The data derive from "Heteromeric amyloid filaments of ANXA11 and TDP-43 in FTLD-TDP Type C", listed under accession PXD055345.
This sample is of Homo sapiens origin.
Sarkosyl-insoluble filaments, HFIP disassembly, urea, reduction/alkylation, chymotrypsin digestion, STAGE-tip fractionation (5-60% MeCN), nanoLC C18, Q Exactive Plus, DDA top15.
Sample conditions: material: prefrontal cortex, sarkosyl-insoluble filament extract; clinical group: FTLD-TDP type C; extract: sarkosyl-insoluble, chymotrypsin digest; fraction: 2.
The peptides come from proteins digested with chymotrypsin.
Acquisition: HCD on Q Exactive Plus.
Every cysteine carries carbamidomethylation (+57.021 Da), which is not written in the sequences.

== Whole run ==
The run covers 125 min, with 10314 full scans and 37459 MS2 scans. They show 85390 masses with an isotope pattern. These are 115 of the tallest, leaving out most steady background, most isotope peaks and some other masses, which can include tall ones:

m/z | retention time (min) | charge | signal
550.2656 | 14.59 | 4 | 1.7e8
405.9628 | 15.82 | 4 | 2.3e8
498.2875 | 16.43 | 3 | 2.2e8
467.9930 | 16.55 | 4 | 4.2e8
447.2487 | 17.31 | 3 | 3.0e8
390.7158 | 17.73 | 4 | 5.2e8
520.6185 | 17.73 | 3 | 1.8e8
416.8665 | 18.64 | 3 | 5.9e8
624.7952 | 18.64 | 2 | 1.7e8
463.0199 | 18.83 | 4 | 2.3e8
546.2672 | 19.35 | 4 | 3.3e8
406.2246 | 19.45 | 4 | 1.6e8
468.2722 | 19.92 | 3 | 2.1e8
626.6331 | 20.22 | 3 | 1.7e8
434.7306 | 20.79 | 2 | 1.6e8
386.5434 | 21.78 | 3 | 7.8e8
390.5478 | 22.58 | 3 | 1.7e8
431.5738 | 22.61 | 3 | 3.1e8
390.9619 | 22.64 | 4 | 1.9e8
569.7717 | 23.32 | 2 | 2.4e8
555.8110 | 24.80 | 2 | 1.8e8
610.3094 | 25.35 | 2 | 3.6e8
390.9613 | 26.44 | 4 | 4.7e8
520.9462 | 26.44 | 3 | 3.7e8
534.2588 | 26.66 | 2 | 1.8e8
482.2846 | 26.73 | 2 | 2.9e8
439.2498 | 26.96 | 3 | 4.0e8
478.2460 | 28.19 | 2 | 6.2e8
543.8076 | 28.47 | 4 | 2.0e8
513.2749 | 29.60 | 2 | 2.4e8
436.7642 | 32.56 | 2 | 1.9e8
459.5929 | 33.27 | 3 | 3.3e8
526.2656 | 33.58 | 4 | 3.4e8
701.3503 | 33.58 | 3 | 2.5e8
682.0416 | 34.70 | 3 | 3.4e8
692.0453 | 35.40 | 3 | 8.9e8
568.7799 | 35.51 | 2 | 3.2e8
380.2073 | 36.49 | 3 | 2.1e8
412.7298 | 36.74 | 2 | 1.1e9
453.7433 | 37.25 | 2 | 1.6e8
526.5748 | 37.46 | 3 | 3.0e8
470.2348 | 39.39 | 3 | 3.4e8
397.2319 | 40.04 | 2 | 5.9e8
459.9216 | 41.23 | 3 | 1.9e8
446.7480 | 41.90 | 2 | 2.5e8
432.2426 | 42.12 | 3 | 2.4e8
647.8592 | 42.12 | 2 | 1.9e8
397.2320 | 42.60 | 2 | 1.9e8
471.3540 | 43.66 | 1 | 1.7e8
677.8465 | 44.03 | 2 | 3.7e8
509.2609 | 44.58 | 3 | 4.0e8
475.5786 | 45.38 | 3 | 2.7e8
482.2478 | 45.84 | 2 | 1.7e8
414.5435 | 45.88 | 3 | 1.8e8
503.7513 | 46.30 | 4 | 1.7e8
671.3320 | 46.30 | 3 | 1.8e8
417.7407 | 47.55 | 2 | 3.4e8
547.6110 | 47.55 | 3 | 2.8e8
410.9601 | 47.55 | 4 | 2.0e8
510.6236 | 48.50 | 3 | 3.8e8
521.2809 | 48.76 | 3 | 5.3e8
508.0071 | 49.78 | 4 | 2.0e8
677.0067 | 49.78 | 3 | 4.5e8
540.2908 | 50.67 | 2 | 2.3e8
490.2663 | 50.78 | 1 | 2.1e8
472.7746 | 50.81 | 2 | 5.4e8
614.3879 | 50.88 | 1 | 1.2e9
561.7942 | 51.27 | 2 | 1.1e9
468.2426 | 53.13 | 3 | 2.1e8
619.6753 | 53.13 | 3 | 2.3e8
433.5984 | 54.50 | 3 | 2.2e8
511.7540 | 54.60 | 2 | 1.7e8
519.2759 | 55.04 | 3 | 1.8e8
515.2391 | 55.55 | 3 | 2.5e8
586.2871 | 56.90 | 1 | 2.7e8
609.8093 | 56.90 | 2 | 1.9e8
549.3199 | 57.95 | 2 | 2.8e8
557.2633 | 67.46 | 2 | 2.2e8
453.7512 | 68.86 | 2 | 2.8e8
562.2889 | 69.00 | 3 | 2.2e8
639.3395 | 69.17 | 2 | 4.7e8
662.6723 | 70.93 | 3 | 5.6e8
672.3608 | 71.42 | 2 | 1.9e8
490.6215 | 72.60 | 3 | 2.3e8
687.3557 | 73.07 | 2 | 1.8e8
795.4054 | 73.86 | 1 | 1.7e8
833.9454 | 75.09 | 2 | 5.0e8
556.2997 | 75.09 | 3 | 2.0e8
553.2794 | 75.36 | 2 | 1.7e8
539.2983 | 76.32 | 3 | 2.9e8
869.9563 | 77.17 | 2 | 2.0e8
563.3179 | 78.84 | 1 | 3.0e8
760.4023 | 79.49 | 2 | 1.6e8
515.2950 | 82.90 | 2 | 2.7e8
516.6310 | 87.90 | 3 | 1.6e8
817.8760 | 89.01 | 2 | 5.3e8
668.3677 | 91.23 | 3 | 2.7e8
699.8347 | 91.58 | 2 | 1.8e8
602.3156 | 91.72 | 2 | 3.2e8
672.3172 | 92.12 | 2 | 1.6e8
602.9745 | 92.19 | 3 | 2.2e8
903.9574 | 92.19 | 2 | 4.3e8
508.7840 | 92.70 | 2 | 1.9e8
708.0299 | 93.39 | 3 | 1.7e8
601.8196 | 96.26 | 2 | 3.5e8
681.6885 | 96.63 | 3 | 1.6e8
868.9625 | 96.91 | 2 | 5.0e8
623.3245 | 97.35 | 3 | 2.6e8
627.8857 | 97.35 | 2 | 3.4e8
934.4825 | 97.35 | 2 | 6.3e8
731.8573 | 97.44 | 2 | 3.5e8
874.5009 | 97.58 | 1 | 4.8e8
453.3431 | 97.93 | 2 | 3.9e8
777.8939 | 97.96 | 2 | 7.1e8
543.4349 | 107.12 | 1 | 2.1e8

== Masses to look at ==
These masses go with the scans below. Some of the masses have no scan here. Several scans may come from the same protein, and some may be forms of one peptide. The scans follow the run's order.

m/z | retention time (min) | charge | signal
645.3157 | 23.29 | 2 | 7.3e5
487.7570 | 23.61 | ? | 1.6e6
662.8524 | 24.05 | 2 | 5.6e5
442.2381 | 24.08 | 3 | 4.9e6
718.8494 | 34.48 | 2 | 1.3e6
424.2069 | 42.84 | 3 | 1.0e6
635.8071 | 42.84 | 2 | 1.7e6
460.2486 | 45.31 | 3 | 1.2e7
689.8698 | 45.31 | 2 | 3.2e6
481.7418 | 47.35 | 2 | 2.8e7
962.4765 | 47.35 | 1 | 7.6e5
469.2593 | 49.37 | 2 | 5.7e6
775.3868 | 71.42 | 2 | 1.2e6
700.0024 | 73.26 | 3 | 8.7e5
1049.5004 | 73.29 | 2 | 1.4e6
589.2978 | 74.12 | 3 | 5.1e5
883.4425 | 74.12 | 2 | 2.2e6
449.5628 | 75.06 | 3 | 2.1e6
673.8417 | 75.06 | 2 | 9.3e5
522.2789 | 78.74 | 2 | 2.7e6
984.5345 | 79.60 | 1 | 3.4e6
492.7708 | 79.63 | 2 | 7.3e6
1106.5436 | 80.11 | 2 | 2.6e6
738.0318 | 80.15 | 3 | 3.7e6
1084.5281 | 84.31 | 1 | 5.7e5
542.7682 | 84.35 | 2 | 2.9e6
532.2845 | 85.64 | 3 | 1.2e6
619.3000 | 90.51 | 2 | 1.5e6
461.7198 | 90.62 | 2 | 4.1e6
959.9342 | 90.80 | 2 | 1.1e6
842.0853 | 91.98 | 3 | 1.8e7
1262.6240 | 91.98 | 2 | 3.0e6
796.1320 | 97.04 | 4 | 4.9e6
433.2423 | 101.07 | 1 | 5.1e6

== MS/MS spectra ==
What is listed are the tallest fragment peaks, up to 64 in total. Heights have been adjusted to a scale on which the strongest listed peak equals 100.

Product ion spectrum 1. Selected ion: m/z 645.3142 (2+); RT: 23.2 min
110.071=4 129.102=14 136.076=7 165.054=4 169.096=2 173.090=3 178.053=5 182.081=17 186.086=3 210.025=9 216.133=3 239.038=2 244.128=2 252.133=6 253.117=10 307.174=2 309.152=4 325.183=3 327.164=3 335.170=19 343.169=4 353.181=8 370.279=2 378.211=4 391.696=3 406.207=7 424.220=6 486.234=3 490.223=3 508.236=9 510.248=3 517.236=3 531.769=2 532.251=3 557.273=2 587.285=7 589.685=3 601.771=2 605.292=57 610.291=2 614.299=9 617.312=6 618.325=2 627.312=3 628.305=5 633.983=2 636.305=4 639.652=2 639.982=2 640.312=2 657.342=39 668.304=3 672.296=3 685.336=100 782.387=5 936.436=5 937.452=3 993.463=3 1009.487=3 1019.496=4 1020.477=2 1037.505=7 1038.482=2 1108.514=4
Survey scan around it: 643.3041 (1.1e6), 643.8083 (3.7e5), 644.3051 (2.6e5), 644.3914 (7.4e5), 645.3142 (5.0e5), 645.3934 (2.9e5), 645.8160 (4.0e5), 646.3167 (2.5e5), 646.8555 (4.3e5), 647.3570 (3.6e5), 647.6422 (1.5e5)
Peak labels: {"imm(Y)": 136.076, "int AP": 169.096, "int TA": 173.090, "y1": 182.081, "int NA": 186.086, "int PPG": 252.133, "y2": 253.117, "int PGTA": 327.164, "b7++": 343.169, "int PPGT": 353.181, "b8++": 391.696, "int PPGTA": 424.220, "b4": 486.234, "y5-H2O": 490.223, "y5": 508.236, "b11-H2O++": 510.248, "b5": 557.273, "y6-H2O": 587.285, "y6": 605.292, "b6": 614.299, "p-H2O++": 636.305, "a7": 657.342, "b7-NH3": 668.304, "b7": 685.336, "b8": 782.387, "b11-NH3": 1020.477, "b11": 1037.505}
Assignment: RNTNAGAPPGTAY [99%]
From: 2-oxoglutarate dehydrogenase complex component E1 (OGDH, Q02218)

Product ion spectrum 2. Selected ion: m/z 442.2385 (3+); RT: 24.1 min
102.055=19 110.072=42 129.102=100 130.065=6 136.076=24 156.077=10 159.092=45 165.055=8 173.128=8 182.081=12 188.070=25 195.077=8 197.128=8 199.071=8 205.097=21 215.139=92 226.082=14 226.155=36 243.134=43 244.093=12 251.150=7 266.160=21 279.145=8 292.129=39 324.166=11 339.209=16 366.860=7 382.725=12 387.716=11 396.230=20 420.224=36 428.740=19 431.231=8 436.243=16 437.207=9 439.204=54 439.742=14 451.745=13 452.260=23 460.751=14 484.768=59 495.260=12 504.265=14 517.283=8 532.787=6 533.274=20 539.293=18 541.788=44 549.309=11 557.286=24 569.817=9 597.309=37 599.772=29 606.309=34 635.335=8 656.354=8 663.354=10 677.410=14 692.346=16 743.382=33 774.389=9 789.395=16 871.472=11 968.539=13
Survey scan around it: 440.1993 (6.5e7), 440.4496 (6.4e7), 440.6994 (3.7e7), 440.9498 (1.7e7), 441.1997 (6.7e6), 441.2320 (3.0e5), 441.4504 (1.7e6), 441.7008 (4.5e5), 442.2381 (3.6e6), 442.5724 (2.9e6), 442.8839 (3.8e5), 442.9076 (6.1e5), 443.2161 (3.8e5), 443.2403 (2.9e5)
Peak labels: {"imm(E)": 102.055, "imm(H)": 110.072, "imm(W)": 159.092, "y1": 205.097, "a2": 215.139, "int EN-H2O": 226.082, "int PK": 226.155, "b2": 243.134, "int EN": 244.093, "int HK": 266.160, "y4++": 279.145, "y2": 292.129, "int SVH": 324.166, "y3": 420.224, "y7++": 436.243, "b4-NH3": 437.207, "int KSVH": 452.260, "y8++": 484.768, "y9-H2O++": 532.787, "y9-NH3++": 533.274, "y9++": 541.788, "y4": 557.286, "y10-H2O++": 597.309, "y10++": 606.309, "y5": 656.354, "int PKSVHK": 677.410, "y6": 743.382, "y7": 871.472, "y8": 968.539}
Assignment: LENPKSVHKSW [99%]
From: 2-oxoglutarate dehydrogenase complex component E1 (OGDH, Q02218)

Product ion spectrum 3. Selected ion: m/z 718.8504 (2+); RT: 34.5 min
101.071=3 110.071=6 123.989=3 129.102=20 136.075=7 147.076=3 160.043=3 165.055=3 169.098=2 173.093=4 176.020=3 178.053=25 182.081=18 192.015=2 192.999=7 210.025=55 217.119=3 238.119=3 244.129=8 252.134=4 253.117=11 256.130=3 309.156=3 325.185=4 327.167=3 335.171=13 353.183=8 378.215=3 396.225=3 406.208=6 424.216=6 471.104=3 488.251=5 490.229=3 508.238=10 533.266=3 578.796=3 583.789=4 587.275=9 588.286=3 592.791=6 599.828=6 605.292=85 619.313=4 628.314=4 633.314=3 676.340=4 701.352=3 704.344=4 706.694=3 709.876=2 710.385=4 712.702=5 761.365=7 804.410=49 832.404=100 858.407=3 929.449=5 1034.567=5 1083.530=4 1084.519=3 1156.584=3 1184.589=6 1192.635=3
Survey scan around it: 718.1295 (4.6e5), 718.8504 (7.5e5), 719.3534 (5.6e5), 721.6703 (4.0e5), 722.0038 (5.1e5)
Against scan 1, the neutral mass is about 147.07 Da heavier. Recurring here: scan 1's y1, y2, y5 and y6. Moved by the same mass: scan 1's b4 to 633.314 (b5 here), b5 to 704.344 (b6 here), b6 to 761.365 (b7 here), b7 to 832.404 (b8 here), b8 to 929.449 (b9 here).
Peak labels: {"imm(Y)": 136.075, "int AP": 169.098, "int TA": 173.093, "y1": 182.081, "int PGT-H2O": 238.119, "int PPG": 252.134, "y2": 253.117, "int PGT": 256.130, "int PGTA": 327.167, "int PPGT": 353.183, "int PPGTA": 424.216, "y5-H2O": 490.229, "y5": 508.238, "b11-H2O++": 533.266, "b12-H2O++": 583.789, "y6-H2O": 587.275, "b12++": 592.791, "y6": 605.292, "b13-H2O++": 619.313, "b13++": 628.314, "b5": 633.314, "y7": 676.340, "b6": 704.344, "b7": 761.365, "a8": 804.410, "b8": 832.404, "b9": 929.449, "b11": 1083.530, "a12": 1156.584, "b12": 1184.589}
Assignment: FRNTNAGAPPGTAY [99%]
From: 2-oxoglutarate dehydrogenase complex component E1 (OGDH, Q02218)

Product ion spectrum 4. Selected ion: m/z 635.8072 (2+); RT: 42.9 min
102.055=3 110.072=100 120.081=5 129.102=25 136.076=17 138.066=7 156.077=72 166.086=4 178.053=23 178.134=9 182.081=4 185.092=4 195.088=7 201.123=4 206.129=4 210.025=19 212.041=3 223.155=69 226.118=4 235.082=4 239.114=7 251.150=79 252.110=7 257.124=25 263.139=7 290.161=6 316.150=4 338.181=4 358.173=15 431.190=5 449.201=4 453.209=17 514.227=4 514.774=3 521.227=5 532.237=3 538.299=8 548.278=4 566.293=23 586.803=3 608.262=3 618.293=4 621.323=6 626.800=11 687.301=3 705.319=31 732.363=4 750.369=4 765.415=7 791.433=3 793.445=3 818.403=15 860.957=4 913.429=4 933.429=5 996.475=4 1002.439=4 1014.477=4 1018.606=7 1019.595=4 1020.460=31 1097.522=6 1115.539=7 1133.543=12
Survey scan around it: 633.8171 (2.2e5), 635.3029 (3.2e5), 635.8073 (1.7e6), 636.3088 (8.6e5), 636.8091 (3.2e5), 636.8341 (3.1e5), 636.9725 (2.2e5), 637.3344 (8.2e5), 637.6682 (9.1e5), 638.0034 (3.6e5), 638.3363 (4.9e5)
Peak labels: {"imm(H)": 110.072, "imm(Y)": 136.076, "y1-H2O": 138.066, "y1": 156.077, "int PS": 185.092, "int LS": 201.123, "a2": 223.155, "y2-H2O": 239.114, "b2": 251.150, "y2": 257.124, "int LSD": 316.150, "b3": 338.181, "y3": 358.173, "int PSYT": 449.201, "b4": 453.209, "y4": 521.227, "a5": 538.299, "b5-H2O": 548.278, "b5": 566.293, "y5": 608.262, "p-H2O++": 626.800, "y6-H2O": 687.301, "y6": 705.319, "b7-H2O": 732.363, "b7": 750.369, "y7": 818.403, "b8": 913.429, "y8": 933.429, "b9-H2O": 996.475, "y9-H2O": 1002.439, "b9": 1014.477, "y9": 1020.460, "b10-H2O": 1097.522, "b10": 1115.539, "y10": 1133.543}
Assignment: HLSDLPSYTTH [99%]
From: 2-oxoglutarate dehydrogenase complex component E1 (OGDH, Q02218)

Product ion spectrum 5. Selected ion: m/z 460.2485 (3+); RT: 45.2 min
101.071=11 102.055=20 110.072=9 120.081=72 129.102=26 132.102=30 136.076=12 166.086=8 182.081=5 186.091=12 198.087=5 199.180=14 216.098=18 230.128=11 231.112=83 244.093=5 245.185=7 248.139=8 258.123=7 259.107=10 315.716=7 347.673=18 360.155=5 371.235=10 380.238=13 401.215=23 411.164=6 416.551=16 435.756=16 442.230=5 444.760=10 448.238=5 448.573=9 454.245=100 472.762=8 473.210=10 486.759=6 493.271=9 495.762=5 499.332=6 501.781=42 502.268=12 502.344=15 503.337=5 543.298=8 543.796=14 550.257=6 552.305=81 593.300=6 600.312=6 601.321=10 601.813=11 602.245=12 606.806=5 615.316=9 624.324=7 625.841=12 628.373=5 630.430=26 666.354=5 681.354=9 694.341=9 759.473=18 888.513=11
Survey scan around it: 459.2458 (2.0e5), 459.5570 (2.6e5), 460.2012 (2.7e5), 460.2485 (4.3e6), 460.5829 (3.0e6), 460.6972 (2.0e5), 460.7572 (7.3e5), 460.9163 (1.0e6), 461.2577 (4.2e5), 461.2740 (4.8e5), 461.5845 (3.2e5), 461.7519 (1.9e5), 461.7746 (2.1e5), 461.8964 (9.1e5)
Peak labels: {"a1": 101.071, "imm(E)": 102.055, "imm(F)": 120.081, "y1": 132.102, "int TN-H2O": 198.087, "int TN": 216.098, "int NE": 244.093, "y2": 245.185, "a2": 248.139, "b2-H2O": 258.123, "b2-NH3": 259.107, "y5++": 315.716, "b3-NH3": 360.155, "y6-H2O++": 371.235, "y6++": 380.238, "y7-H2O++": 435.756, "y7++": 444.760, "p-H2O+++": 454.245, "b4-H2O": 473.210, "y8-NH3++": 493.271, "int KRTL": 499.332, "y8++": 501.781, "y9-H2O++": 543.298, "y9-NH3++": 543.796, "y9++": 552.305, "b10-H2O++": 615.316, "b10++": 624.324, "y10++": 625.841, "y5": 630.430, "y6": 759.473, "y7": 888.513}
Assignment: QFTNEEKRTLL [99%]
From: 2-oxoglutarate dehydrogenase complex component E1 (OGDH, Q02218)

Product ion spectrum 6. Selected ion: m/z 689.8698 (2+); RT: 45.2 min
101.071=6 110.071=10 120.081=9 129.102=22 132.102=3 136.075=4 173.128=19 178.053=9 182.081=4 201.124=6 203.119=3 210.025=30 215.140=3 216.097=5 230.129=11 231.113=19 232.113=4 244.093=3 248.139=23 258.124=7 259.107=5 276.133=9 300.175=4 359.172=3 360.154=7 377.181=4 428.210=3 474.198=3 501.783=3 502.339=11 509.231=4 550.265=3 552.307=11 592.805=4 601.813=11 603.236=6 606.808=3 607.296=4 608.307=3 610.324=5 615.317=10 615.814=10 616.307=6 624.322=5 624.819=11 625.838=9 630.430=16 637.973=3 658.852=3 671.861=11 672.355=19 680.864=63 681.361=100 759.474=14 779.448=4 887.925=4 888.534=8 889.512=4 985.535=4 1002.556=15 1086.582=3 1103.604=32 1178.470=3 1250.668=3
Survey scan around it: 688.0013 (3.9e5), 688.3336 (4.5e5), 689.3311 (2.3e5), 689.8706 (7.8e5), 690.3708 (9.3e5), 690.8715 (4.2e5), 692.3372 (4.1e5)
Same neutral mass as scan 5, in a different charge state and at about the same time. Recurring here: that scan's b10++, y1, y5, y6, y8++, y9++ and y10++.
Peak labels: {"a1": 101.071, "imm(F)": 120.081, "y1": 132.102, "int TL": 215.140, "int TN": 216.097, "int NE": 244.093, "a2": 248.139, "b2-H2O": 258.124, "b2-NH3": 259.107, "b2": 276.133, "b3-H2O": 359.172, "b3-NH3": 360.154, "b3": 377.181, "b4-NH3": 474.198, "y8++": 501.783, "y4": 502.339, "y9++": 552.307, "b5-NH3": 603.236, "b10-H2O++": 615.317, "b10-NH3++": 615.814, "b10++": 624.322, "y10++": 625.838, "y5": 630.430, "p-H2O++": 680.864, "p-NH3++": 681.361, "y6": 759.474, "y8-NH3": 985.535, "y8": 1002.556, "y9-NH3": 1086.582, "y9": 1103.604, "y10": 1250.668}
Assignment: QFTNEEKRTLL [99%]
From: 2-oxoglutarate dehydrogenase complex component E1 (OGDH, Q02218)

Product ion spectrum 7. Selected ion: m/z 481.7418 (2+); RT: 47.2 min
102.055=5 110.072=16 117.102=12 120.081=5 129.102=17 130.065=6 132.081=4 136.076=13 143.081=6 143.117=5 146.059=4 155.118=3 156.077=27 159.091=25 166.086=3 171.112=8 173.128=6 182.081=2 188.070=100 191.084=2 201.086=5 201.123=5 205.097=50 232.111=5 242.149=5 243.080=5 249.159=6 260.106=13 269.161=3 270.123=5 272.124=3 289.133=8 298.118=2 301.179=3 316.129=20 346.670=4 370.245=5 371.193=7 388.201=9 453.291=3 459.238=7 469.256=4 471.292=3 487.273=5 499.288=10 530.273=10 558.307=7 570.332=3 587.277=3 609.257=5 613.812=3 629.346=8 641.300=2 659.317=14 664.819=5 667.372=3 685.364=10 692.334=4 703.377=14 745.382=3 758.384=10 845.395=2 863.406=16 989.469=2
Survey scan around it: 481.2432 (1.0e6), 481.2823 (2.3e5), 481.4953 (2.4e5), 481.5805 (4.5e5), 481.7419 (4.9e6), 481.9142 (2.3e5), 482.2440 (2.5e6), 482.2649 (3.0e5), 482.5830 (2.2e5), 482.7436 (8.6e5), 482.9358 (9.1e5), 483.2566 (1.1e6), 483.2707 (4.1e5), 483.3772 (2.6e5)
Peak labels: {"imm(E)": 102.055, "imm(W)": 159.091, "y1": 205.097, "a2": 232.111, "int VAA": 242.149, "b2": 260.106, "int AAE": 272.124, "y2-H2O": 316.129, "int KVAA": 370.245, "int VAAE": 371.193, "b3": 388.201, "int CKVA": 459.238, "b4-H2O": 469.256, "b4": 487.273, "b5": 558.307, "b6": 629.346, "y6-H2O": 685.364, "y6": 703.377, "b7": 758.384, "y7-H2O": 845.395, "y7": 863.406}
Assignment: VCKVAAEW [99%]
From: 2-oxoglutarate dehydrogenase complex component E1 (OGDH, Q02218)

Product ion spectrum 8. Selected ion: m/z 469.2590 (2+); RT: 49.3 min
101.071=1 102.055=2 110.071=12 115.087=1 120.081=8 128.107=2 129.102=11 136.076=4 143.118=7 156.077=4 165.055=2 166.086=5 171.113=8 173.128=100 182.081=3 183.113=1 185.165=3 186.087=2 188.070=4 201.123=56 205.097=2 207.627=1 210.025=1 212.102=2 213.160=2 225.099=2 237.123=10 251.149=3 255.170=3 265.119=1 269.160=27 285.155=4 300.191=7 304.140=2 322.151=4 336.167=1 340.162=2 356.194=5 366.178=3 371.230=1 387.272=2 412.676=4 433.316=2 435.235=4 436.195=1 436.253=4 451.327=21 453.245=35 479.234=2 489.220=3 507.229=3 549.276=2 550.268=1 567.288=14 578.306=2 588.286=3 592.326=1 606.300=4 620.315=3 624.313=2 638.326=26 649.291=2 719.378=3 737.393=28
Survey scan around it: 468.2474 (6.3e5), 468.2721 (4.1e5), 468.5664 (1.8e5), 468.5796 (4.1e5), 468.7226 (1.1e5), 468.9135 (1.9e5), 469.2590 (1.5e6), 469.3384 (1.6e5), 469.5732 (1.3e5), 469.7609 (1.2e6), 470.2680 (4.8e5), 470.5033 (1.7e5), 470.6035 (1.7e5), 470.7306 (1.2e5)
Peak labels: {"imm(H)": 110.071, "int VA-CO": 143.118, "int VA": 171.113, "a2": 173.128, "b2-H2O": 183.113, "int LV-CO": 185.165, "int AN": 186.087, "b2": 201.123, "int NP": 212.102, "int LV": 213.160, "int SH": 225.099, "y2-H2O": 251.149, "y2": 269.160, "int VAN": 285.155, "b3": 300.191, "int PSH-H2O": 304.140, "int PSH": 322.151, "y3": 356.194, "b4": 371.230, "y4-H2O": 435.235, "int NPSH": 436.195, "y4": 453.245, "y5-H2O": 549.276, "y5": 567.288, "y6-H2O": 620.315, "y6": 638.326, "y7-H2O": 719.378, "y7": 737.393}
Assignment: SLVANPSHL [99%]
From: 2-oxoglutarate dehydrogenase complex component E1 (OGDH, Q02218) (or a close relative)

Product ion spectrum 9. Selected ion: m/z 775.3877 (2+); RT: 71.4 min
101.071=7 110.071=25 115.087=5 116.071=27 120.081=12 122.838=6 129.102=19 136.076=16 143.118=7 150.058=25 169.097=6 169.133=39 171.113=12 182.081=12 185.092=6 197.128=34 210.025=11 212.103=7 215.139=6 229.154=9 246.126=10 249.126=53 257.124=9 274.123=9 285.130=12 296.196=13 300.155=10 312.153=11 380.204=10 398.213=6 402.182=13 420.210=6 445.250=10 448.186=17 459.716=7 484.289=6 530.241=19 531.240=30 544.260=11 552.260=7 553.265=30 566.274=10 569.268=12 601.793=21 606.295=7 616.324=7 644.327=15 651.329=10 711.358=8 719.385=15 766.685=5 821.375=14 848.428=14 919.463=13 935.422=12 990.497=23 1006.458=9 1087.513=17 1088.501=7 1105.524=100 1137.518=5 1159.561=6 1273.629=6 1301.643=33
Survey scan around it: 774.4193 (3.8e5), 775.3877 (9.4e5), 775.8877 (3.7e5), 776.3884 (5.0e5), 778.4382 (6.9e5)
Peak labels: {"imm(H)": 110.071, "a2": 143.118, "y1": 150.058, "int PV-CO": 169.133, "b2": 171.113, "int PS": 185.092, "int PV": 197.128, "int NP": 212.103, "y2": 249.126, "int PVV": 296.196, "int DPV": 312.153, "y4": 445.250, "b11-H2O++": 544.260, "b11++": 553.265, "b12++": 601.793, "b6": 606.295, "b13++": 651.329, "b7": 719.385, "b8": 848.428, "b9": 919.463, "b10": 990.497, "b11-H2O": 1087.513, "b11-NH3": 1088.501, "b11": 1105.524, "b13": 1301.643}
Assignment: VANPSHLEAADPVVM [99%]
From: 2-oxoglutarate dehydrogenase complex component E1 (OGDH, Q02218)

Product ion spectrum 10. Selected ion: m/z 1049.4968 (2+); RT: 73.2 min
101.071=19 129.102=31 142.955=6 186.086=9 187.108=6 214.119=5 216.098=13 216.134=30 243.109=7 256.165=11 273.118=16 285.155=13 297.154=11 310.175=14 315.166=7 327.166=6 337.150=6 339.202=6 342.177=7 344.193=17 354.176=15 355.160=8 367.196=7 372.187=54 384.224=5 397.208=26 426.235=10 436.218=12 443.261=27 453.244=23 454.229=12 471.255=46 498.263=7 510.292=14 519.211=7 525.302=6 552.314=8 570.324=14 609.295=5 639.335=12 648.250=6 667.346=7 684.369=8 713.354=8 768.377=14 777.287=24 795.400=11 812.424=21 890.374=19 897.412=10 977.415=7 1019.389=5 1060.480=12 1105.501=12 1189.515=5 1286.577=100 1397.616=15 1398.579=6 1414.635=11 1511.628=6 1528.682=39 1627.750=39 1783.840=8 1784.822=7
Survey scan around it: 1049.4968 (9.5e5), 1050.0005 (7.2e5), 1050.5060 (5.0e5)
Peak labels: {"imm(Q)": 101.071, "int QG": 186.086, "b2": 187.108, "int VN": 214.119, "int SQ": 216.098, "int SK": 216.134, "int NQ": 243.109, "int GVV": 256.165, "int SQG": 273.118, "int QGV": 285.155, "b3-H2O": 297.154, "y2": 310.175, "b3": 315.166, "int VNQ": 342.177, "a4": 344.193, "b4-H2O": 354.176, "b4-NH3": 355.160, "b4": 372.187, "int QGVV": 384.224, "y3": 397.208, "a5": 443.261, "b5-H2O": 453.244, "b5-NH3": 454.229, "b5": 471.255, "y4": 510.292, "int PEYE": 519.211, "b6-H2O": 552.314, "b6": 570.324, "y5": 639.335, "int PEYEE": 648.250, "b7-NH3": 667.346, "b7": 684.369, "y6": 768.377, "b8-NH3": 795.400, "b8": 812.424, "y7": 897.412, "y8": 1060.480, "y9": 1189.515, "y10": 1286.577, "y11-NH3": 1397.616, "y11": 1414.635, "y12": 1528.682, "y13": 1627.750, "y15": 1783.840}
Assignment: VSQGVVNQPEYEEEISKY [99%]
From: 2-oxoglutarate dehydrogenase complex component E1 (OGDH, Q02218)

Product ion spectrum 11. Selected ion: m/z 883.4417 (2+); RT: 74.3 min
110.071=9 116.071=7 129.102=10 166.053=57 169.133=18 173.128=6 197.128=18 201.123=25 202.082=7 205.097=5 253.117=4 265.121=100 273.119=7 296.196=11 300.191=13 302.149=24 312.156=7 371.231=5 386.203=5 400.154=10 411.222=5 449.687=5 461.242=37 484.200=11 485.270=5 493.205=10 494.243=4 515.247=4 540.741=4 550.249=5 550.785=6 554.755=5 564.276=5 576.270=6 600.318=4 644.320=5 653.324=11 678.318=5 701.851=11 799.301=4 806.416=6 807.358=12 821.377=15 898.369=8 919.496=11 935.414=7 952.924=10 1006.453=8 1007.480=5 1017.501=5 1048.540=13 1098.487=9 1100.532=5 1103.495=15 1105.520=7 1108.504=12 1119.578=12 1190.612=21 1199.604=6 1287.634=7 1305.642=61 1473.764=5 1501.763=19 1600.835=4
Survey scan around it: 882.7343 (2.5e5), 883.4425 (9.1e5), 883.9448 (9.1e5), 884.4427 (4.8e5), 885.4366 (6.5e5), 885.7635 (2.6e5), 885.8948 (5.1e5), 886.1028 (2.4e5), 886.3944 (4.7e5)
Compared with scan 8, this peptide measures about 828.37 Da heavier. Recurring here: that scan's b2, b3 and b4.
Peak labels: {"imm(H)": 110.071, "y1": 166.053, "int PV-CO": 169.133, "a2": 173.128, "int PV": 197.128, "b2": 201.123, "y2": 265.121, "int PVV": 296.196, "b3": 300.191, "int DPV": 312.156, "b4": 371.231, "int DPVV": 411.222, "y4": 461.242, "b5": 485.270, "int PSHLE": 564.276, "y5": 576.270, "b13-H2O++": 644.320, "b13++": 653.324, "b14++": 701.851, "b8": 806.416, "b9": 919.496, "b10": 1048.540, "b11": 1119.578, "b12": 1190.612, "b13-H2O": 1287.634, "b13": 1305.642, "a15": 1473.764, "b15": 1501.763, "b16": 1600.835}
Assignment: SLVANPSHLEAADPVVM[Oxidation] [99%]
From: 2-oxoglutarate dehydrogenase complex component E1 (OGDH, Q02218)

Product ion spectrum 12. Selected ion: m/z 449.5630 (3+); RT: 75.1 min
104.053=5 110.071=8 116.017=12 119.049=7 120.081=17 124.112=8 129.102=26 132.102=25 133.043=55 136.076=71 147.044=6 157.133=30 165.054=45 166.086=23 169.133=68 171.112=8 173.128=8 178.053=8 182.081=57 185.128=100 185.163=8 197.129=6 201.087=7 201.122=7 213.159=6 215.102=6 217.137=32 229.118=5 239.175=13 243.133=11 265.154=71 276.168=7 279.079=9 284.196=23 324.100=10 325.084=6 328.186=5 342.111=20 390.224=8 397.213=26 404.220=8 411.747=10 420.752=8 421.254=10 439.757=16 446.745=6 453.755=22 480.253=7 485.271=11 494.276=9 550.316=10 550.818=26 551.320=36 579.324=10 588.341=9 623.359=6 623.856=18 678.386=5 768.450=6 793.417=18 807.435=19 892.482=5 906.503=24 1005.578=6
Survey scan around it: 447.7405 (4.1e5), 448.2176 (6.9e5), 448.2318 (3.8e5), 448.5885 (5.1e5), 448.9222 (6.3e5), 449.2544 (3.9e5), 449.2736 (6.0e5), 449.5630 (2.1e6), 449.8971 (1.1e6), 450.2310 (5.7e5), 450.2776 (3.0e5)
Peak labels: {"imm(H)": 110.071, "imm(C(cam))": 133.043, "imm(Y)": 136.076, "y1": 182.081, "y2-H2O": 324.100, "int VDL": 328.186, "y2": 342.111, "b7++": 397.213, "b8++": 453.755, "b4": 480.253, "b5": 579.324, "b6": 678.386, "b7": 793.417, "b8": 906.503, "b9": 1005.578}
Assignment: HKDVVVDLVCY [99%]
From: 2-oxoglutarate dehydrogenase complex component E1 (OGDH, Q02218)

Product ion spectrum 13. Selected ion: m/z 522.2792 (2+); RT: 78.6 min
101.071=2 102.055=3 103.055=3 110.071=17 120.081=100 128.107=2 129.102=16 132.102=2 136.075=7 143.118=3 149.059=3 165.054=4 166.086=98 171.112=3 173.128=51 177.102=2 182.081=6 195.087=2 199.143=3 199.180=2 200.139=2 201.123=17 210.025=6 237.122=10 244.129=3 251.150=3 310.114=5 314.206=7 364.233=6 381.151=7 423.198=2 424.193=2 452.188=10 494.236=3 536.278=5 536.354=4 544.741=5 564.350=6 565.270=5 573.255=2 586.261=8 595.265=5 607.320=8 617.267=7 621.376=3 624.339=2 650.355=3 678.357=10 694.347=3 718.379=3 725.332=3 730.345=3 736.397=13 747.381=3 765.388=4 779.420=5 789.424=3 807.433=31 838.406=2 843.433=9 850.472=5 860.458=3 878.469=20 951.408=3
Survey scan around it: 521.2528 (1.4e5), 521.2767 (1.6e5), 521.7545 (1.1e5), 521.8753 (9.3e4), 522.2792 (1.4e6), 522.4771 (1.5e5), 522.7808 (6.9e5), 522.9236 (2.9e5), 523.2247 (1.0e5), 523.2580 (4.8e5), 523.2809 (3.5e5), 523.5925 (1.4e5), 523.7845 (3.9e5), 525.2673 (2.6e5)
Peak labels: {"imm(H)": 110.071, "imm(F)": 120.081, "y1": 166.086, "a2": 173.128, "int HG": 195.087, "b2": 201.123, "y2": 237.122, "int LH": 251.150, "int HGD": 310.114, "b3": 314.206, "int LLH": 364.233, "int HGDA": 381.151, "int LHGD": 423.198, "a5": 536.354, "b5": 564.350, "y6": 617.267, "b6": 621.376, "y7": 730.345, "b7": 736.397, "b8-H2O": 789.424, "b8": 807.433, "y8": 843.433, "a9": 850.472, "b9-H2O": 860.458, "b9": 878.469}
Assignment: SILLHGDAAF [99%]
From: 2-oxoglutarate dehydrogenase complex component E1 (OGDH, Q02218)

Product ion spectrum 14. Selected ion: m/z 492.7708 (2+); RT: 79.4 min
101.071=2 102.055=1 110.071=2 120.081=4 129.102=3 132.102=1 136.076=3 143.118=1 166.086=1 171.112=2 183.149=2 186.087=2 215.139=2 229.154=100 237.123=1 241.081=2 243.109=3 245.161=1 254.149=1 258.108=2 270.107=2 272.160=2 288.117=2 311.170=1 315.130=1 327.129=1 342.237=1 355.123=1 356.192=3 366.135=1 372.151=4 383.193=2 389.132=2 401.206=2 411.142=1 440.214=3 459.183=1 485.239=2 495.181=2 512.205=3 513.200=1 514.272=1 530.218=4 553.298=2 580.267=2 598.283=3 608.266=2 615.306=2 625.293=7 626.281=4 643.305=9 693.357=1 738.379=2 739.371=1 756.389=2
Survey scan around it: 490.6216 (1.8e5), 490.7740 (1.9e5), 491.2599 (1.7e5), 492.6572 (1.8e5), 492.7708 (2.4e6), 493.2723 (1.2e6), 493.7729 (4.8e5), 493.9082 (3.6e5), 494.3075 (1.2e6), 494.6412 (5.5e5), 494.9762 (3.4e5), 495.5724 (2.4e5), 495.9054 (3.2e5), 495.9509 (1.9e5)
Peak labels: {"imm(Q)": 101.071, "imm(E)": 102.055, "y1": 132.102, "a2": 143.118, "b2": 171.112, "int GQ": 186.087, "y2": 229.154, "int GGQ": 243.109, "int SAL-H2O": 254.149, "int QE": 258.108, "int ESA-H2O": 270.107, "int SAL": 272.160, "int ESA": 288.117, "int GQE": 315.130, "y3": 342.237, "b4": 356.192, "int GGQE": 372.151, "b5": 485.239, "a7": 615.306, "b7-H2O": 625.293, "b7-NH3": 626.281, "b7": 643.305, "b8-H2O": 738.379, "b8-NH3": 739.371, "b8": 756.389}
Assignment: IGGQESALPL [98%]
From: 2-oxoglutarate dehydrogenase complex component E1 (OGDH, Q02218)

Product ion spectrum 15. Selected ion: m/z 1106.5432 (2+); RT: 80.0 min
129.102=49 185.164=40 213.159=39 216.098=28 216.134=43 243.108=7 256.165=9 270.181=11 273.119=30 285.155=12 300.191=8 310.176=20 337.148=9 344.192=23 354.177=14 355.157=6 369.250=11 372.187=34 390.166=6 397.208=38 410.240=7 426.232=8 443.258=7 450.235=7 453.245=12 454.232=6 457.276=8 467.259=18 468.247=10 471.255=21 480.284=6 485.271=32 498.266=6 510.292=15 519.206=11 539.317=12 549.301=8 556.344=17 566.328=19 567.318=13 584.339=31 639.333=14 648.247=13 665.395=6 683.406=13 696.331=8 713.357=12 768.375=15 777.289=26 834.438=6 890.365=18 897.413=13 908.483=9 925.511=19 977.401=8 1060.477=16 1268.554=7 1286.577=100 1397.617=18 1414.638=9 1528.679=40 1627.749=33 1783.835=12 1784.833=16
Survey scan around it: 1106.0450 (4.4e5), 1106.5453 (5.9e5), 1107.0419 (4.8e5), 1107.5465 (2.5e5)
Peak labels: {"a2": 185.164, "b2": 213.159, "int SQ": 216.098, "int SK": 216.134, "int NQ": 243.108, "int GVV": 256.165, "int SQG": 273.119, "int QGV": 285.155, "b3": 300.191, "y2": 310.176, "int VSQG": 372.187, "int PEY": 390.166, "y3": 397.208, "b4-H2O": 410.240, "a5": 457.276, "b5-H2O": 467.259, "b5-NH3": 468.247, "b5": 485.271, "y4": 510.292, "int PEYE": 519.206, "a6": 556.344, "b6-H2O": 566.328, "b6-NH3": 567.318, "b6": 584.339, "y5": 639.333, "int PEYEE": 648.247, "b7-H2O": 665.395, "b7": 683.406, "y6": 768.375, "int PEYEEE": 777.289, "y7": 897.413, "b9-NH3": 908.483, "b9": 925.511, "y8": 1060.477, "y10": 1286.577, "y11-NH3": 1397.617, "y11": 1414.638, "y12": 1528.679, "y13": 1627.749, "y15": 1783.835, "y15 M+1": 1784.833}
Assignment: LVSQGVVNQPEYEEEISKY isolated at M+1 [99%]
From: 2-oxoglutarate dehydrogenase complex component E1 (OGDH, Q02218)

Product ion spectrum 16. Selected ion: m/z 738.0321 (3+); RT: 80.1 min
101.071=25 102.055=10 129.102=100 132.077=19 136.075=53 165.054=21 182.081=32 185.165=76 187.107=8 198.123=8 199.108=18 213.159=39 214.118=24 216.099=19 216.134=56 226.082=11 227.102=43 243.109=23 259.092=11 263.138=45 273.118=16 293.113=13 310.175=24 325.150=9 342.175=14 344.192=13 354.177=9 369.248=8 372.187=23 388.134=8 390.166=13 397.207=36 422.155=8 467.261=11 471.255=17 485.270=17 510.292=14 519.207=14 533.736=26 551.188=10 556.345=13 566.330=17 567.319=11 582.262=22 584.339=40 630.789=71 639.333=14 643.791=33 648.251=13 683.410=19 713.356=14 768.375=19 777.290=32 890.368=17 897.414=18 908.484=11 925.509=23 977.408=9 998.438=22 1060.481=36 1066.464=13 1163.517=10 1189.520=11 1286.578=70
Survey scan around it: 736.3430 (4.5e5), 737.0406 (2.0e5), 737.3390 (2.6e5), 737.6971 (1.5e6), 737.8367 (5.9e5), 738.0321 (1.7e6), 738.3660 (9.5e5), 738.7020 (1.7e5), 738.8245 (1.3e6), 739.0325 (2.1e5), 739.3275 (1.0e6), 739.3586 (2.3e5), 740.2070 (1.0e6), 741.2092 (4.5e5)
Peak labels: {"imm(Q)": 101.071, "imm(E)": 102.055, "imm(Y)": 136.075, "y1": 182.081, "a2": 185.165, "int VS": 187.107, "int SK-H2O": 198.123, "y3++": 199.108, "b2": 213.159, "int VN": 214.118, "int SQ": 216.099, "int SK": 216.134, "int PE": 227.102, "int NQ": 243.109, "int EE": 259.092, "int SQG": 273.118, "int EY": 293.113, "y2": 310.175, "int VNQ": 342.175, "int VSQG": 372.187, "int EEE": 388.134, "int PEY": 390.166, "y3": 397.207, "int EYE": 422.155, "b5-H2O": 467.261, "b5": 485.270, "y4": 510.292, "int PEYE": 519.207, "a6": 556.345, "b6-H2O": 566.330, "b6": 584.339, "y5": 639.333, "y10++": 643.791, "int PEYEE": 648.251, "b7": 683.410, "y6": 768.375, "int PEYEEE": 777.290, "y7": 897.414, "b9-NH3": 908.484, "b9": 925.509, "y8": 1060.481, "y9": 1189.520, "y10": 1286.578}
Assignment: LVSQGVVNQPEYEEEISKY isolated at M+1 [99%]
From: 2-oxoglutarate dehydrogenase complex component E1 (OGDH, Q02218)

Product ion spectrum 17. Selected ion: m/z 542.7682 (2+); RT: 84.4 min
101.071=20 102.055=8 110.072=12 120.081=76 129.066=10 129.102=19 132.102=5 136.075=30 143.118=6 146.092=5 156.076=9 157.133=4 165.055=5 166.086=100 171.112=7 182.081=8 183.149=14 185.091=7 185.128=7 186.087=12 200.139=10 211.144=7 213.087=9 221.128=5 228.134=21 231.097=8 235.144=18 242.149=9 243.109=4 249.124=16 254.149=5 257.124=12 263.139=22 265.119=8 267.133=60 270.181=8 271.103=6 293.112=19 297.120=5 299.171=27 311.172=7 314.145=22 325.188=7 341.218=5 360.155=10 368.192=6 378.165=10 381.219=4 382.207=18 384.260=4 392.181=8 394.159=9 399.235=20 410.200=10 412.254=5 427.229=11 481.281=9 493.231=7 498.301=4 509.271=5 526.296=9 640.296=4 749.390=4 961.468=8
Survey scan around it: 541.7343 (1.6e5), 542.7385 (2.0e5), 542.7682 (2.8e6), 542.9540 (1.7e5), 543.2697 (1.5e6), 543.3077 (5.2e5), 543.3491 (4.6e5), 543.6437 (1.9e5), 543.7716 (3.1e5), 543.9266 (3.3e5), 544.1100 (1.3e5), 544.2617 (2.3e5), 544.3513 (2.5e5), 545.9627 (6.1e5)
Peak labels: {"a2": 101.071, "imm(E)": 102.055, "imm(F)": 120.081, "b2": 129.066, "imm(Y)": 136.075, "int GI-CO": 143.118, "y1": 166.086, "int GI": 171.112, "int GQ": 186.087, "int ET-H2O": 213.087, "int ET": 231.097, "int VY-CO": 235.144, "int GQG": 243.109, "y2-H2O": 249.124, "b3": 257.124, "int VY": 263.139, "int YE-CO": 265.119, "y2": 267.133, "int GIV": 270.181, "int YE": 293.112, "b4-NH3": 297.120, "int QGI": 299.171, "b4": 314.145, "y3-H2O": 378.165, "int VYE": 392.181, "int YET": 394.159, "a5": 399.235, "b5-NH3": 410.200, "b5": 427.229, "int VYET": 493.231, "a6": 498.301, "b6-NH3": 509.271, "b6": 526.296, "y5-H2O": 640.296}
Assignment: AGQGIVYETF [99%]
From: 2-oxoglutarate dehydrogenase complex component E1 (OGDH, Q02218)

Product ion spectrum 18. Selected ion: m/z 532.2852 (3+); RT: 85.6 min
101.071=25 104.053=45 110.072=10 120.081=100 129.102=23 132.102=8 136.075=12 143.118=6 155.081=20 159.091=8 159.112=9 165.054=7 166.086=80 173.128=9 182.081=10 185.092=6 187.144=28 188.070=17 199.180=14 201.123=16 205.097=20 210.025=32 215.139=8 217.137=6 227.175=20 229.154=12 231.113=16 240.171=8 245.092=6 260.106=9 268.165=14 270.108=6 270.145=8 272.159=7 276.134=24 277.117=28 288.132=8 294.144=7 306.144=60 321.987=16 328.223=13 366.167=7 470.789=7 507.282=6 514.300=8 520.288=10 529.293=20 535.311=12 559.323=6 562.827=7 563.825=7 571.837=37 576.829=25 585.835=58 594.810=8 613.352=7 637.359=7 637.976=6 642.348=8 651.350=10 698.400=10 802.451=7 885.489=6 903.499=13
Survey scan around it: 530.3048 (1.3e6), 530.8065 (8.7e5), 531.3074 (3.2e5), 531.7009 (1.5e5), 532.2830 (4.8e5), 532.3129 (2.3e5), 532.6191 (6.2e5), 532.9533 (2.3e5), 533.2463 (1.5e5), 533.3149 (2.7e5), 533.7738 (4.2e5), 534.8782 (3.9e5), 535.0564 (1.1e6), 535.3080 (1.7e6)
Peak labels: {"imm(Q)": 101.071, "imm(M)": 104.053, "imm(F)": 120.081, "y1": 166.086, "int PGI": 268.165, "y2-H2O": 276.134, "y2-NH3": 277.117, "y2": 294.144, "b9-H2O++": 520.288, "b9++": 529.293, "b10-H2O++": 576.829, "b10++": 585.835, "b11-H2O++": 642.348, "b11++": 651.350, "b6": 802.451, "b7-H2O": 885.489, "b7": 903.499}
Assignment: IRQKFETPGIMQF [99%]
From: 2-oxoglutarate dehydrogenase complex component E1 (OGDH, Q02218)

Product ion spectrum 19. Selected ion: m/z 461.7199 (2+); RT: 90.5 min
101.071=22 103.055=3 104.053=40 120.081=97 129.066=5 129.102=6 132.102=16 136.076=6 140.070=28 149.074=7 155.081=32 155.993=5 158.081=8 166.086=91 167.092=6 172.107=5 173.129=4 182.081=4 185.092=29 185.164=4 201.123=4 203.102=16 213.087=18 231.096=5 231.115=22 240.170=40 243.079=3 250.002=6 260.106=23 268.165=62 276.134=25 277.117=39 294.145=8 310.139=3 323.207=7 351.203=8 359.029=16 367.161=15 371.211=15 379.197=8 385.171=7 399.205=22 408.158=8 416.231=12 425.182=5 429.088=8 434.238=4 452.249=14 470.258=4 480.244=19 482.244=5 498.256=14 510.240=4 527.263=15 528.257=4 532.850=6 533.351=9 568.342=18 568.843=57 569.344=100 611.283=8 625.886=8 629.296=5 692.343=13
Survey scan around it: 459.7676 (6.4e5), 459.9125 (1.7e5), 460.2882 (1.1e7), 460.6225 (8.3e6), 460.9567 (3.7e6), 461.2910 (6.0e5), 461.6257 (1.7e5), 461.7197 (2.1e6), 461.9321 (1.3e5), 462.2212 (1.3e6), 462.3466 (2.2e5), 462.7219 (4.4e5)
Against scan 18, the neutral mass is about 672.41 Da lighter. The peaks in common include that scan's y1 and y2. Shifted by that mass: that scan's b7 to 231.096 (b2 here).
Peak labels: {"imm(Q)": 101.071, "imm(M)": 104.053, "imm(F)": 120.081, "y1": 166.086, "a2": 203.102, "b2-H2O": 213.087, "b2": 231.096, "int PGI": 268.165, "y2-H2O": 276.134, "y2-NH3": 277.117, "y2": 294.145, "b3-H2O": 310.139, "b4-H2O": 367.161, "b4": 385.171, "int PGIM": 399.205, "y3-NH3": 408.158, "y3": 425.182, "a5": 470.258, "b5-H2O": 480.244, "b5": 498.256, "int PGIMQ": 527.263, "b6-H2O": 611.283, "b6": 629.296, "y6": 692.343}
Assignment: ETPGIMQF [95%]
From: 2-oxoglutarate dehydrogenase complex component E1 (OGDH, Q02218)

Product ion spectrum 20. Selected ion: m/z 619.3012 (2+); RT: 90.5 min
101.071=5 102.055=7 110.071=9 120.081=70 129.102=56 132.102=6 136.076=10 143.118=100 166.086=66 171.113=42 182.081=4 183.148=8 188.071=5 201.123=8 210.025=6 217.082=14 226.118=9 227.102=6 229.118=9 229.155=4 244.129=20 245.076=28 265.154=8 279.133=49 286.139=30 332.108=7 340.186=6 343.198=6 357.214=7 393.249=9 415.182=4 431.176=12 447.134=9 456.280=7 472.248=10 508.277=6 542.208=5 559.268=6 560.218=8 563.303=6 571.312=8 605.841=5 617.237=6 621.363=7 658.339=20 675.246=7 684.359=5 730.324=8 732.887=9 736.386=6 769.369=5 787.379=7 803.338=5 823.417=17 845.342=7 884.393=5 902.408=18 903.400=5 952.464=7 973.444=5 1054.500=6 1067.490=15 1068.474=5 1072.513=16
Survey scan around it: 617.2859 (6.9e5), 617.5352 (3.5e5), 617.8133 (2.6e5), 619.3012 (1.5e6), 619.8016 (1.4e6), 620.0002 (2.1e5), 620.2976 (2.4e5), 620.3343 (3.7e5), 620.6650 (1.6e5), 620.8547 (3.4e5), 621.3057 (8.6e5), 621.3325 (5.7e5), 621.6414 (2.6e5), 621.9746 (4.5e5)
Peak labels: {"imm(E)": 102.055, "imm(F)": 120.081, "a2": 143.118, "y1": 166.086, "b2": 171.113, "int LD-CO": 201.123, "int ES": 217.082, "int LD": 229.118, "int DK": 244.129, "int DE": 245.076, "y2": 265.154, "b3": 286.139, "int DES": 332.108, "int DKV": 343.198, "int LDK": 357.214, "y3": 393.249, "b4": 415.182, "int SDLD": 431.176, "int DESD": 447.134, "int LDKV": 456.280, "y4": 508.277, "b6": 617.237, "y5": 621.363, "b7": 730.324, "y6": 736.386, "y7": 823.417, "y8": 952.464, "b9": 973.444, "b10-H2O": 1054.500, "y9": 1067.490, "b10": 1072.513}
Assignment: GLDESDLDKVF [99%]
From: 2-oxoglutarate dehydrogenase complex component E1 (OGDH, Q02218)

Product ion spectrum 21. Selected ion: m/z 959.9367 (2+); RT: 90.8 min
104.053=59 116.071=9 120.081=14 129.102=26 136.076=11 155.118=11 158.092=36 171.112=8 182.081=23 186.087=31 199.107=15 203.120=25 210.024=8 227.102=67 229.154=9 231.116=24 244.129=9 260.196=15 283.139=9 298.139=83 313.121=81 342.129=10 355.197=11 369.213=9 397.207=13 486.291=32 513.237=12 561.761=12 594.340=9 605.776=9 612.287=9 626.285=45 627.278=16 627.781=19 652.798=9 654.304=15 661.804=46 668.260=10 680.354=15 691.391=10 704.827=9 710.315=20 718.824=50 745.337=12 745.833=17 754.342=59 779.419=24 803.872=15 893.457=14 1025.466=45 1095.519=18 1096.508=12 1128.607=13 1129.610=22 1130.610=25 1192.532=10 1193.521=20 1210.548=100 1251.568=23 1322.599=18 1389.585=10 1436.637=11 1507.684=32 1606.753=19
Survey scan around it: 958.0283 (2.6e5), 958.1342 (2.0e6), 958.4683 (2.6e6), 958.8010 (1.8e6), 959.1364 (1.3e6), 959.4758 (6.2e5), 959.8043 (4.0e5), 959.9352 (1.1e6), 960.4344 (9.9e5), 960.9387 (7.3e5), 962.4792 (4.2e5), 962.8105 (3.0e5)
Peak labels: {"imm(M)": 104.053, "imm(F)": 120.081, "imm(Y)": 136.076, "a2": 158.092, "int AV": 171.112, "y1": 182.081, "b2": 186.087, "int PE-CO": 199.107, "int VM-CO": 203.120, "int PE": 227.102, "int VM": 231.116, "b3": 283.139, "int PEA": 298.139, "y2": 313.121, "int DPE": 342.129, "int PEAV": 397.207, "int PIFHV": 594.340, "b11++": 605.776, "b12++": 654.304, "b6": 680.354, "b13-NH3++": 710.315, "b13++": 718.824, "b14-H2O++": 745.337, "b14-NH3++": 745.833, "b14++": 754.342, "b7": 779.419, "b15++": 803.872, "b8": 893.457, "b10": 1095.519, "b11-H2O": 1192.532, "b11-NH3": 1193.521, "b11": 1210.548, "b13": 1436.637, "b14": 1507.684, "b15": 1606.753}
Assignment: NAPIFHVNSDDPEAVMY [99%]
From: 2-oxoglutarate dehydrogenase complex component E1 (OGDH, Q02218)

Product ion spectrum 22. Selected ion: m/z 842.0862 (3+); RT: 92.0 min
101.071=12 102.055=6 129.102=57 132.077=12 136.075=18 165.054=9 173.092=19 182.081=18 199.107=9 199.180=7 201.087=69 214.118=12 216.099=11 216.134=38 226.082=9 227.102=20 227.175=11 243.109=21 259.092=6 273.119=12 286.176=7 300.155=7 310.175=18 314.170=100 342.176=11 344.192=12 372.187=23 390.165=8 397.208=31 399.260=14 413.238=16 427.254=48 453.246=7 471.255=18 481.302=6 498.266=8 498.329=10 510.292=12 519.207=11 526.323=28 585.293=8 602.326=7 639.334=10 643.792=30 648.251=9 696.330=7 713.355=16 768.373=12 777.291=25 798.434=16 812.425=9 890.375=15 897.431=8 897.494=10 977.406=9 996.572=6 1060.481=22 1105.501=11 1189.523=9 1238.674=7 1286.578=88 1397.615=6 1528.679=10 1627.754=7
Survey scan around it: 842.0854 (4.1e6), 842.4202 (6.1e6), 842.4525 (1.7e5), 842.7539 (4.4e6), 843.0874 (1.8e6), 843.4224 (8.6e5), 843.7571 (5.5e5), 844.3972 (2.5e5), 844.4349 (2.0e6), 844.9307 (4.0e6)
Compared with scan 10, this peptide measures about 426.26 Da heavier. Shared peaks include scan 10's y4, y5, y6, y8, y9, y10, y12 and y13. Moved by the same mass: scan 10's b4 to 798.434 (b8 here), b6 to 996.572 (b10 here), b8 to 1238.674 (b12 here).
Peak labels: {"imm(Q)": 101.071, "imm(E)": 102.055, "imm(Y)": 136.075, "a2": 173.092, "y1": 182.081, "y3++": 199.107, "int LL-CO": 199.180, "b2": 201.087, "int VN": 214.118, "int SQ": 216.099, "int SK": 216.134, "int PE": 227.102, "int LL": 227.175, "int NQ": 243.109, "int EE": 259.092, "int SQG": 273.119, "a3": 286.176, "y2": 310.175, "b3": 314.170, "int VNQ": 342.176, "int VSQG": 372.187, "int PEY": 390.165, "y3": 397.208, "a4": 399.260, "b4": 427.254, "a5": 498.329, "y4": 510.292, "int PEYE": 519.207, "b5": 526.323, "y5": 639.334, "y10++": 643.792, "int PEYEE": 648.251, "y6": 768.373, "int PEYEEE": 777.291, "b8": 798.434, "b10": 996.572, "y8": 1060.481, "y9": 1189.523, "b12": 1238.674, "y10": 1286.578, "y11-NH3": 1397.615, "y12": 1528.679, "y13": 1627.754}
Assignment: AELLVSQGVVNQPEYEEEISKY [99%]
From: 2-oxoglutarate dehydrogenase complex component E1 (OGDH, Q02218)

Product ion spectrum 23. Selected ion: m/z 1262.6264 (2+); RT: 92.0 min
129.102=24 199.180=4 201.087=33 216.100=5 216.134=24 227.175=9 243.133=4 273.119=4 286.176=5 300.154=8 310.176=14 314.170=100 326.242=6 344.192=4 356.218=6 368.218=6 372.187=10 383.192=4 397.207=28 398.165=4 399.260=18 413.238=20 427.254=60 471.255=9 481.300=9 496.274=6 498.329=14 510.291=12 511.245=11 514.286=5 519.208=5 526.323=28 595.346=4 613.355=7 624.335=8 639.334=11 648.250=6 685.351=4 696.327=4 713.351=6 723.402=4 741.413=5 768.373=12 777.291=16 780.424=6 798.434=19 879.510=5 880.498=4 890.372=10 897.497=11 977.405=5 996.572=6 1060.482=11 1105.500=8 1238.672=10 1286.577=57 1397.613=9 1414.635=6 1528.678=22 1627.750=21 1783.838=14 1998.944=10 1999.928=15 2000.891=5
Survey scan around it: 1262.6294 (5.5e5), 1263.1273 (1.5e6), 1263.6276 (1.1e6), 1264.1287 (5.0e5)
Same neutral mass as scan 22, at another charge and at about the same time. Shared peaks include scan 22's y3, y4, y5, y6, y8, y10, y12 and y13.
Peak labels: {"int LL-CO": 199.180, "b2": 201.087, "int SQ": 216.100, "int SK": 216.134, "int LL": 227.175, "int EL": 243.133, "int SQG": 273.119, "a3": 286.176, "y2": 310.176, "b3": 314.170, "int LLV": 326.242, "int ELL": 356.218, "int VSQG": 372.187, "y3": 397.207, "a4": 399.260, "b4": 427.254, "a5": 498.329, "y4": 510.291, "int PEYE": 519.208, "b5": 526.323, "b6-H2O": 595.346, "b6": 613.355, "y5": 639.334, "int PEYEE": 648.250, "b7-H2O": 723.402, "b7": 741.413, "y6": 768.373, "int PEYEEE": 777.291, "b8-H2O": 780.424, "b8": 798.434, "b9": 897.497, "b10": 996.572, "y8": 1060.482, "b12": 1238.672, "y10": 1286.577, "y11-NH3": 1397.613, "y11": 1414.635, "y12": 1528.678, "y13": 1627.750, "y15": 1783.838}
Assignment: AELLVSQGVVNQPEYEEEISKY [99%]
From: 2-oxoglutarate dehydrogenase complex component E1 (OGDH, Q02218)

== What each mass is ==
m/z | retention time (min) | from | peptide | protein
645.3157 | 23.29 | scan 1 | RNTNAGAPPGTAY | OGDH
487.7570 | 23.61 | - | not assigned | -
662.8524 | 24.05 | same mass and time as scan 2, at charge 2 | LENPKSVHKSW | OGDH
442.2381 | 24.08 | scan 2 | LENPKSVHKSW | OGDH
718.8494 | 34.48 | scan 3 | FRNTNAGAPPGTAY | OGDH
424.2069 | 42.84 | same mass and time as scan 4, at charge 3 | HLSDLPSYTTH | OGDH
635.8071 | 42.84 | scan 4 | HLSDLPSYTTH | OGDH
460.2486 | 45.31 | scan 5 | QFTNEEKRTLL | OGDH
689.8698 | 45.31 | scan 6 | QFTNEEKRTLL | OGDH
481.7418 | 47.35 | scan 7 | VCKVAAEW | OGDH
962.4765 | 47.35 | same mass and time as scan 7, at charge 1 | VCKVAAEW | OGDH
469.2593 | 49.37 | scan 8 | SLVANPSHL | OGDH (or a close relative)
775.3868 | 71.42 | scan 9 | VANPSHLEAADPVVM | OGDH
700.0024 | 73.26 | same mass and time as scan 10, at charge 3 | VSQGVVNQPEYEEEISKY | OGDH
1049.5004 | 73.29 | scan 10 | VSQGVVNQPEYEEEISKY | OGDH
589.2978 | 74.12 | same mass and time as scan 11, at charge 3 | SLVANPSHLEAADPVVM[Oxidation] | OGDH
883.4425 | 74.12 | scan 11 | SLVANPSHLEAADPVVM[Oxidation] | OGDH
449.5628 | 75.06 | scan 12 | HKDVVVDLVCY | OGDH
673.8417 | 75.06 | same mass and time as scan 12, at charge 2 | HKDVVVDLVCY | OGDH
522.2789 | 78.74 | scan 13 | SILLHGDAAF | OGDH
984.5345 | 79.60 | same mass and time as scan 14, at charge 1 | IGGQESALPL | OGDH
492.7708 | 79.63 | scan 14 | IGGQESALPL | OGDH
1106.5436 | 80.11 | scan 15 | LVSQGVVNQPEYEEEISKY isolated at M+1 | OGDH
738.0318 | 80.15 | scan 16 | LVSQGVVNQPEYEEEISKY isolated at M+1 | OGDH
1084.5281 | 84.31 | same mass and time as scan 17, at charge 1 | AGQGIVYETF | OGDH
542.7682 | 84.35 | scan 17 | AGQGIVYETF | OGDH
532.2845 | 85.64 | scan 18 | IRQKFETPGIMQF | OGDH
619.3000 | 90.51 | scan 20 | GLDESDLDKVF | OGDH
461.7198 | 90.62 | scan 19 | ETPGIMQF | OGDH
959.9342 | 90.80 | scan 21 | NAPIFHVNSDDPEAVMY | OGDH
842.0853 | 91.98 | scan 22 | AELLVSQGVVNQPEYEEEISKY | OGDH
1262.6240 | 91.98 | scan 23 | AELLVSQGVVNQPEYEEEISKY | OGDH
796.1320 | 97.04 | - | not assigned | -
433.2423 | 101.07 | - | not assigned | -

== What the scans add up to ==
- Scans 1, 2, 3, 4, 5, 6, 7, 8, 9, 10, 11, 12, 13, 14, 15, 16, 17, 18, 19, 20, 21, 22 and 23: 20 peptides of 2-oxoglutarate dehydrogenase complex component E1 (OGDH, Q02218). These scans cover residues 66-76, 80-93, 176-186, 194-203, 234-255, 369-385, 405-435, 469-493, 498-508 and 541-562 of its 1023 residues. 1 of the peptides could also come from a close relative.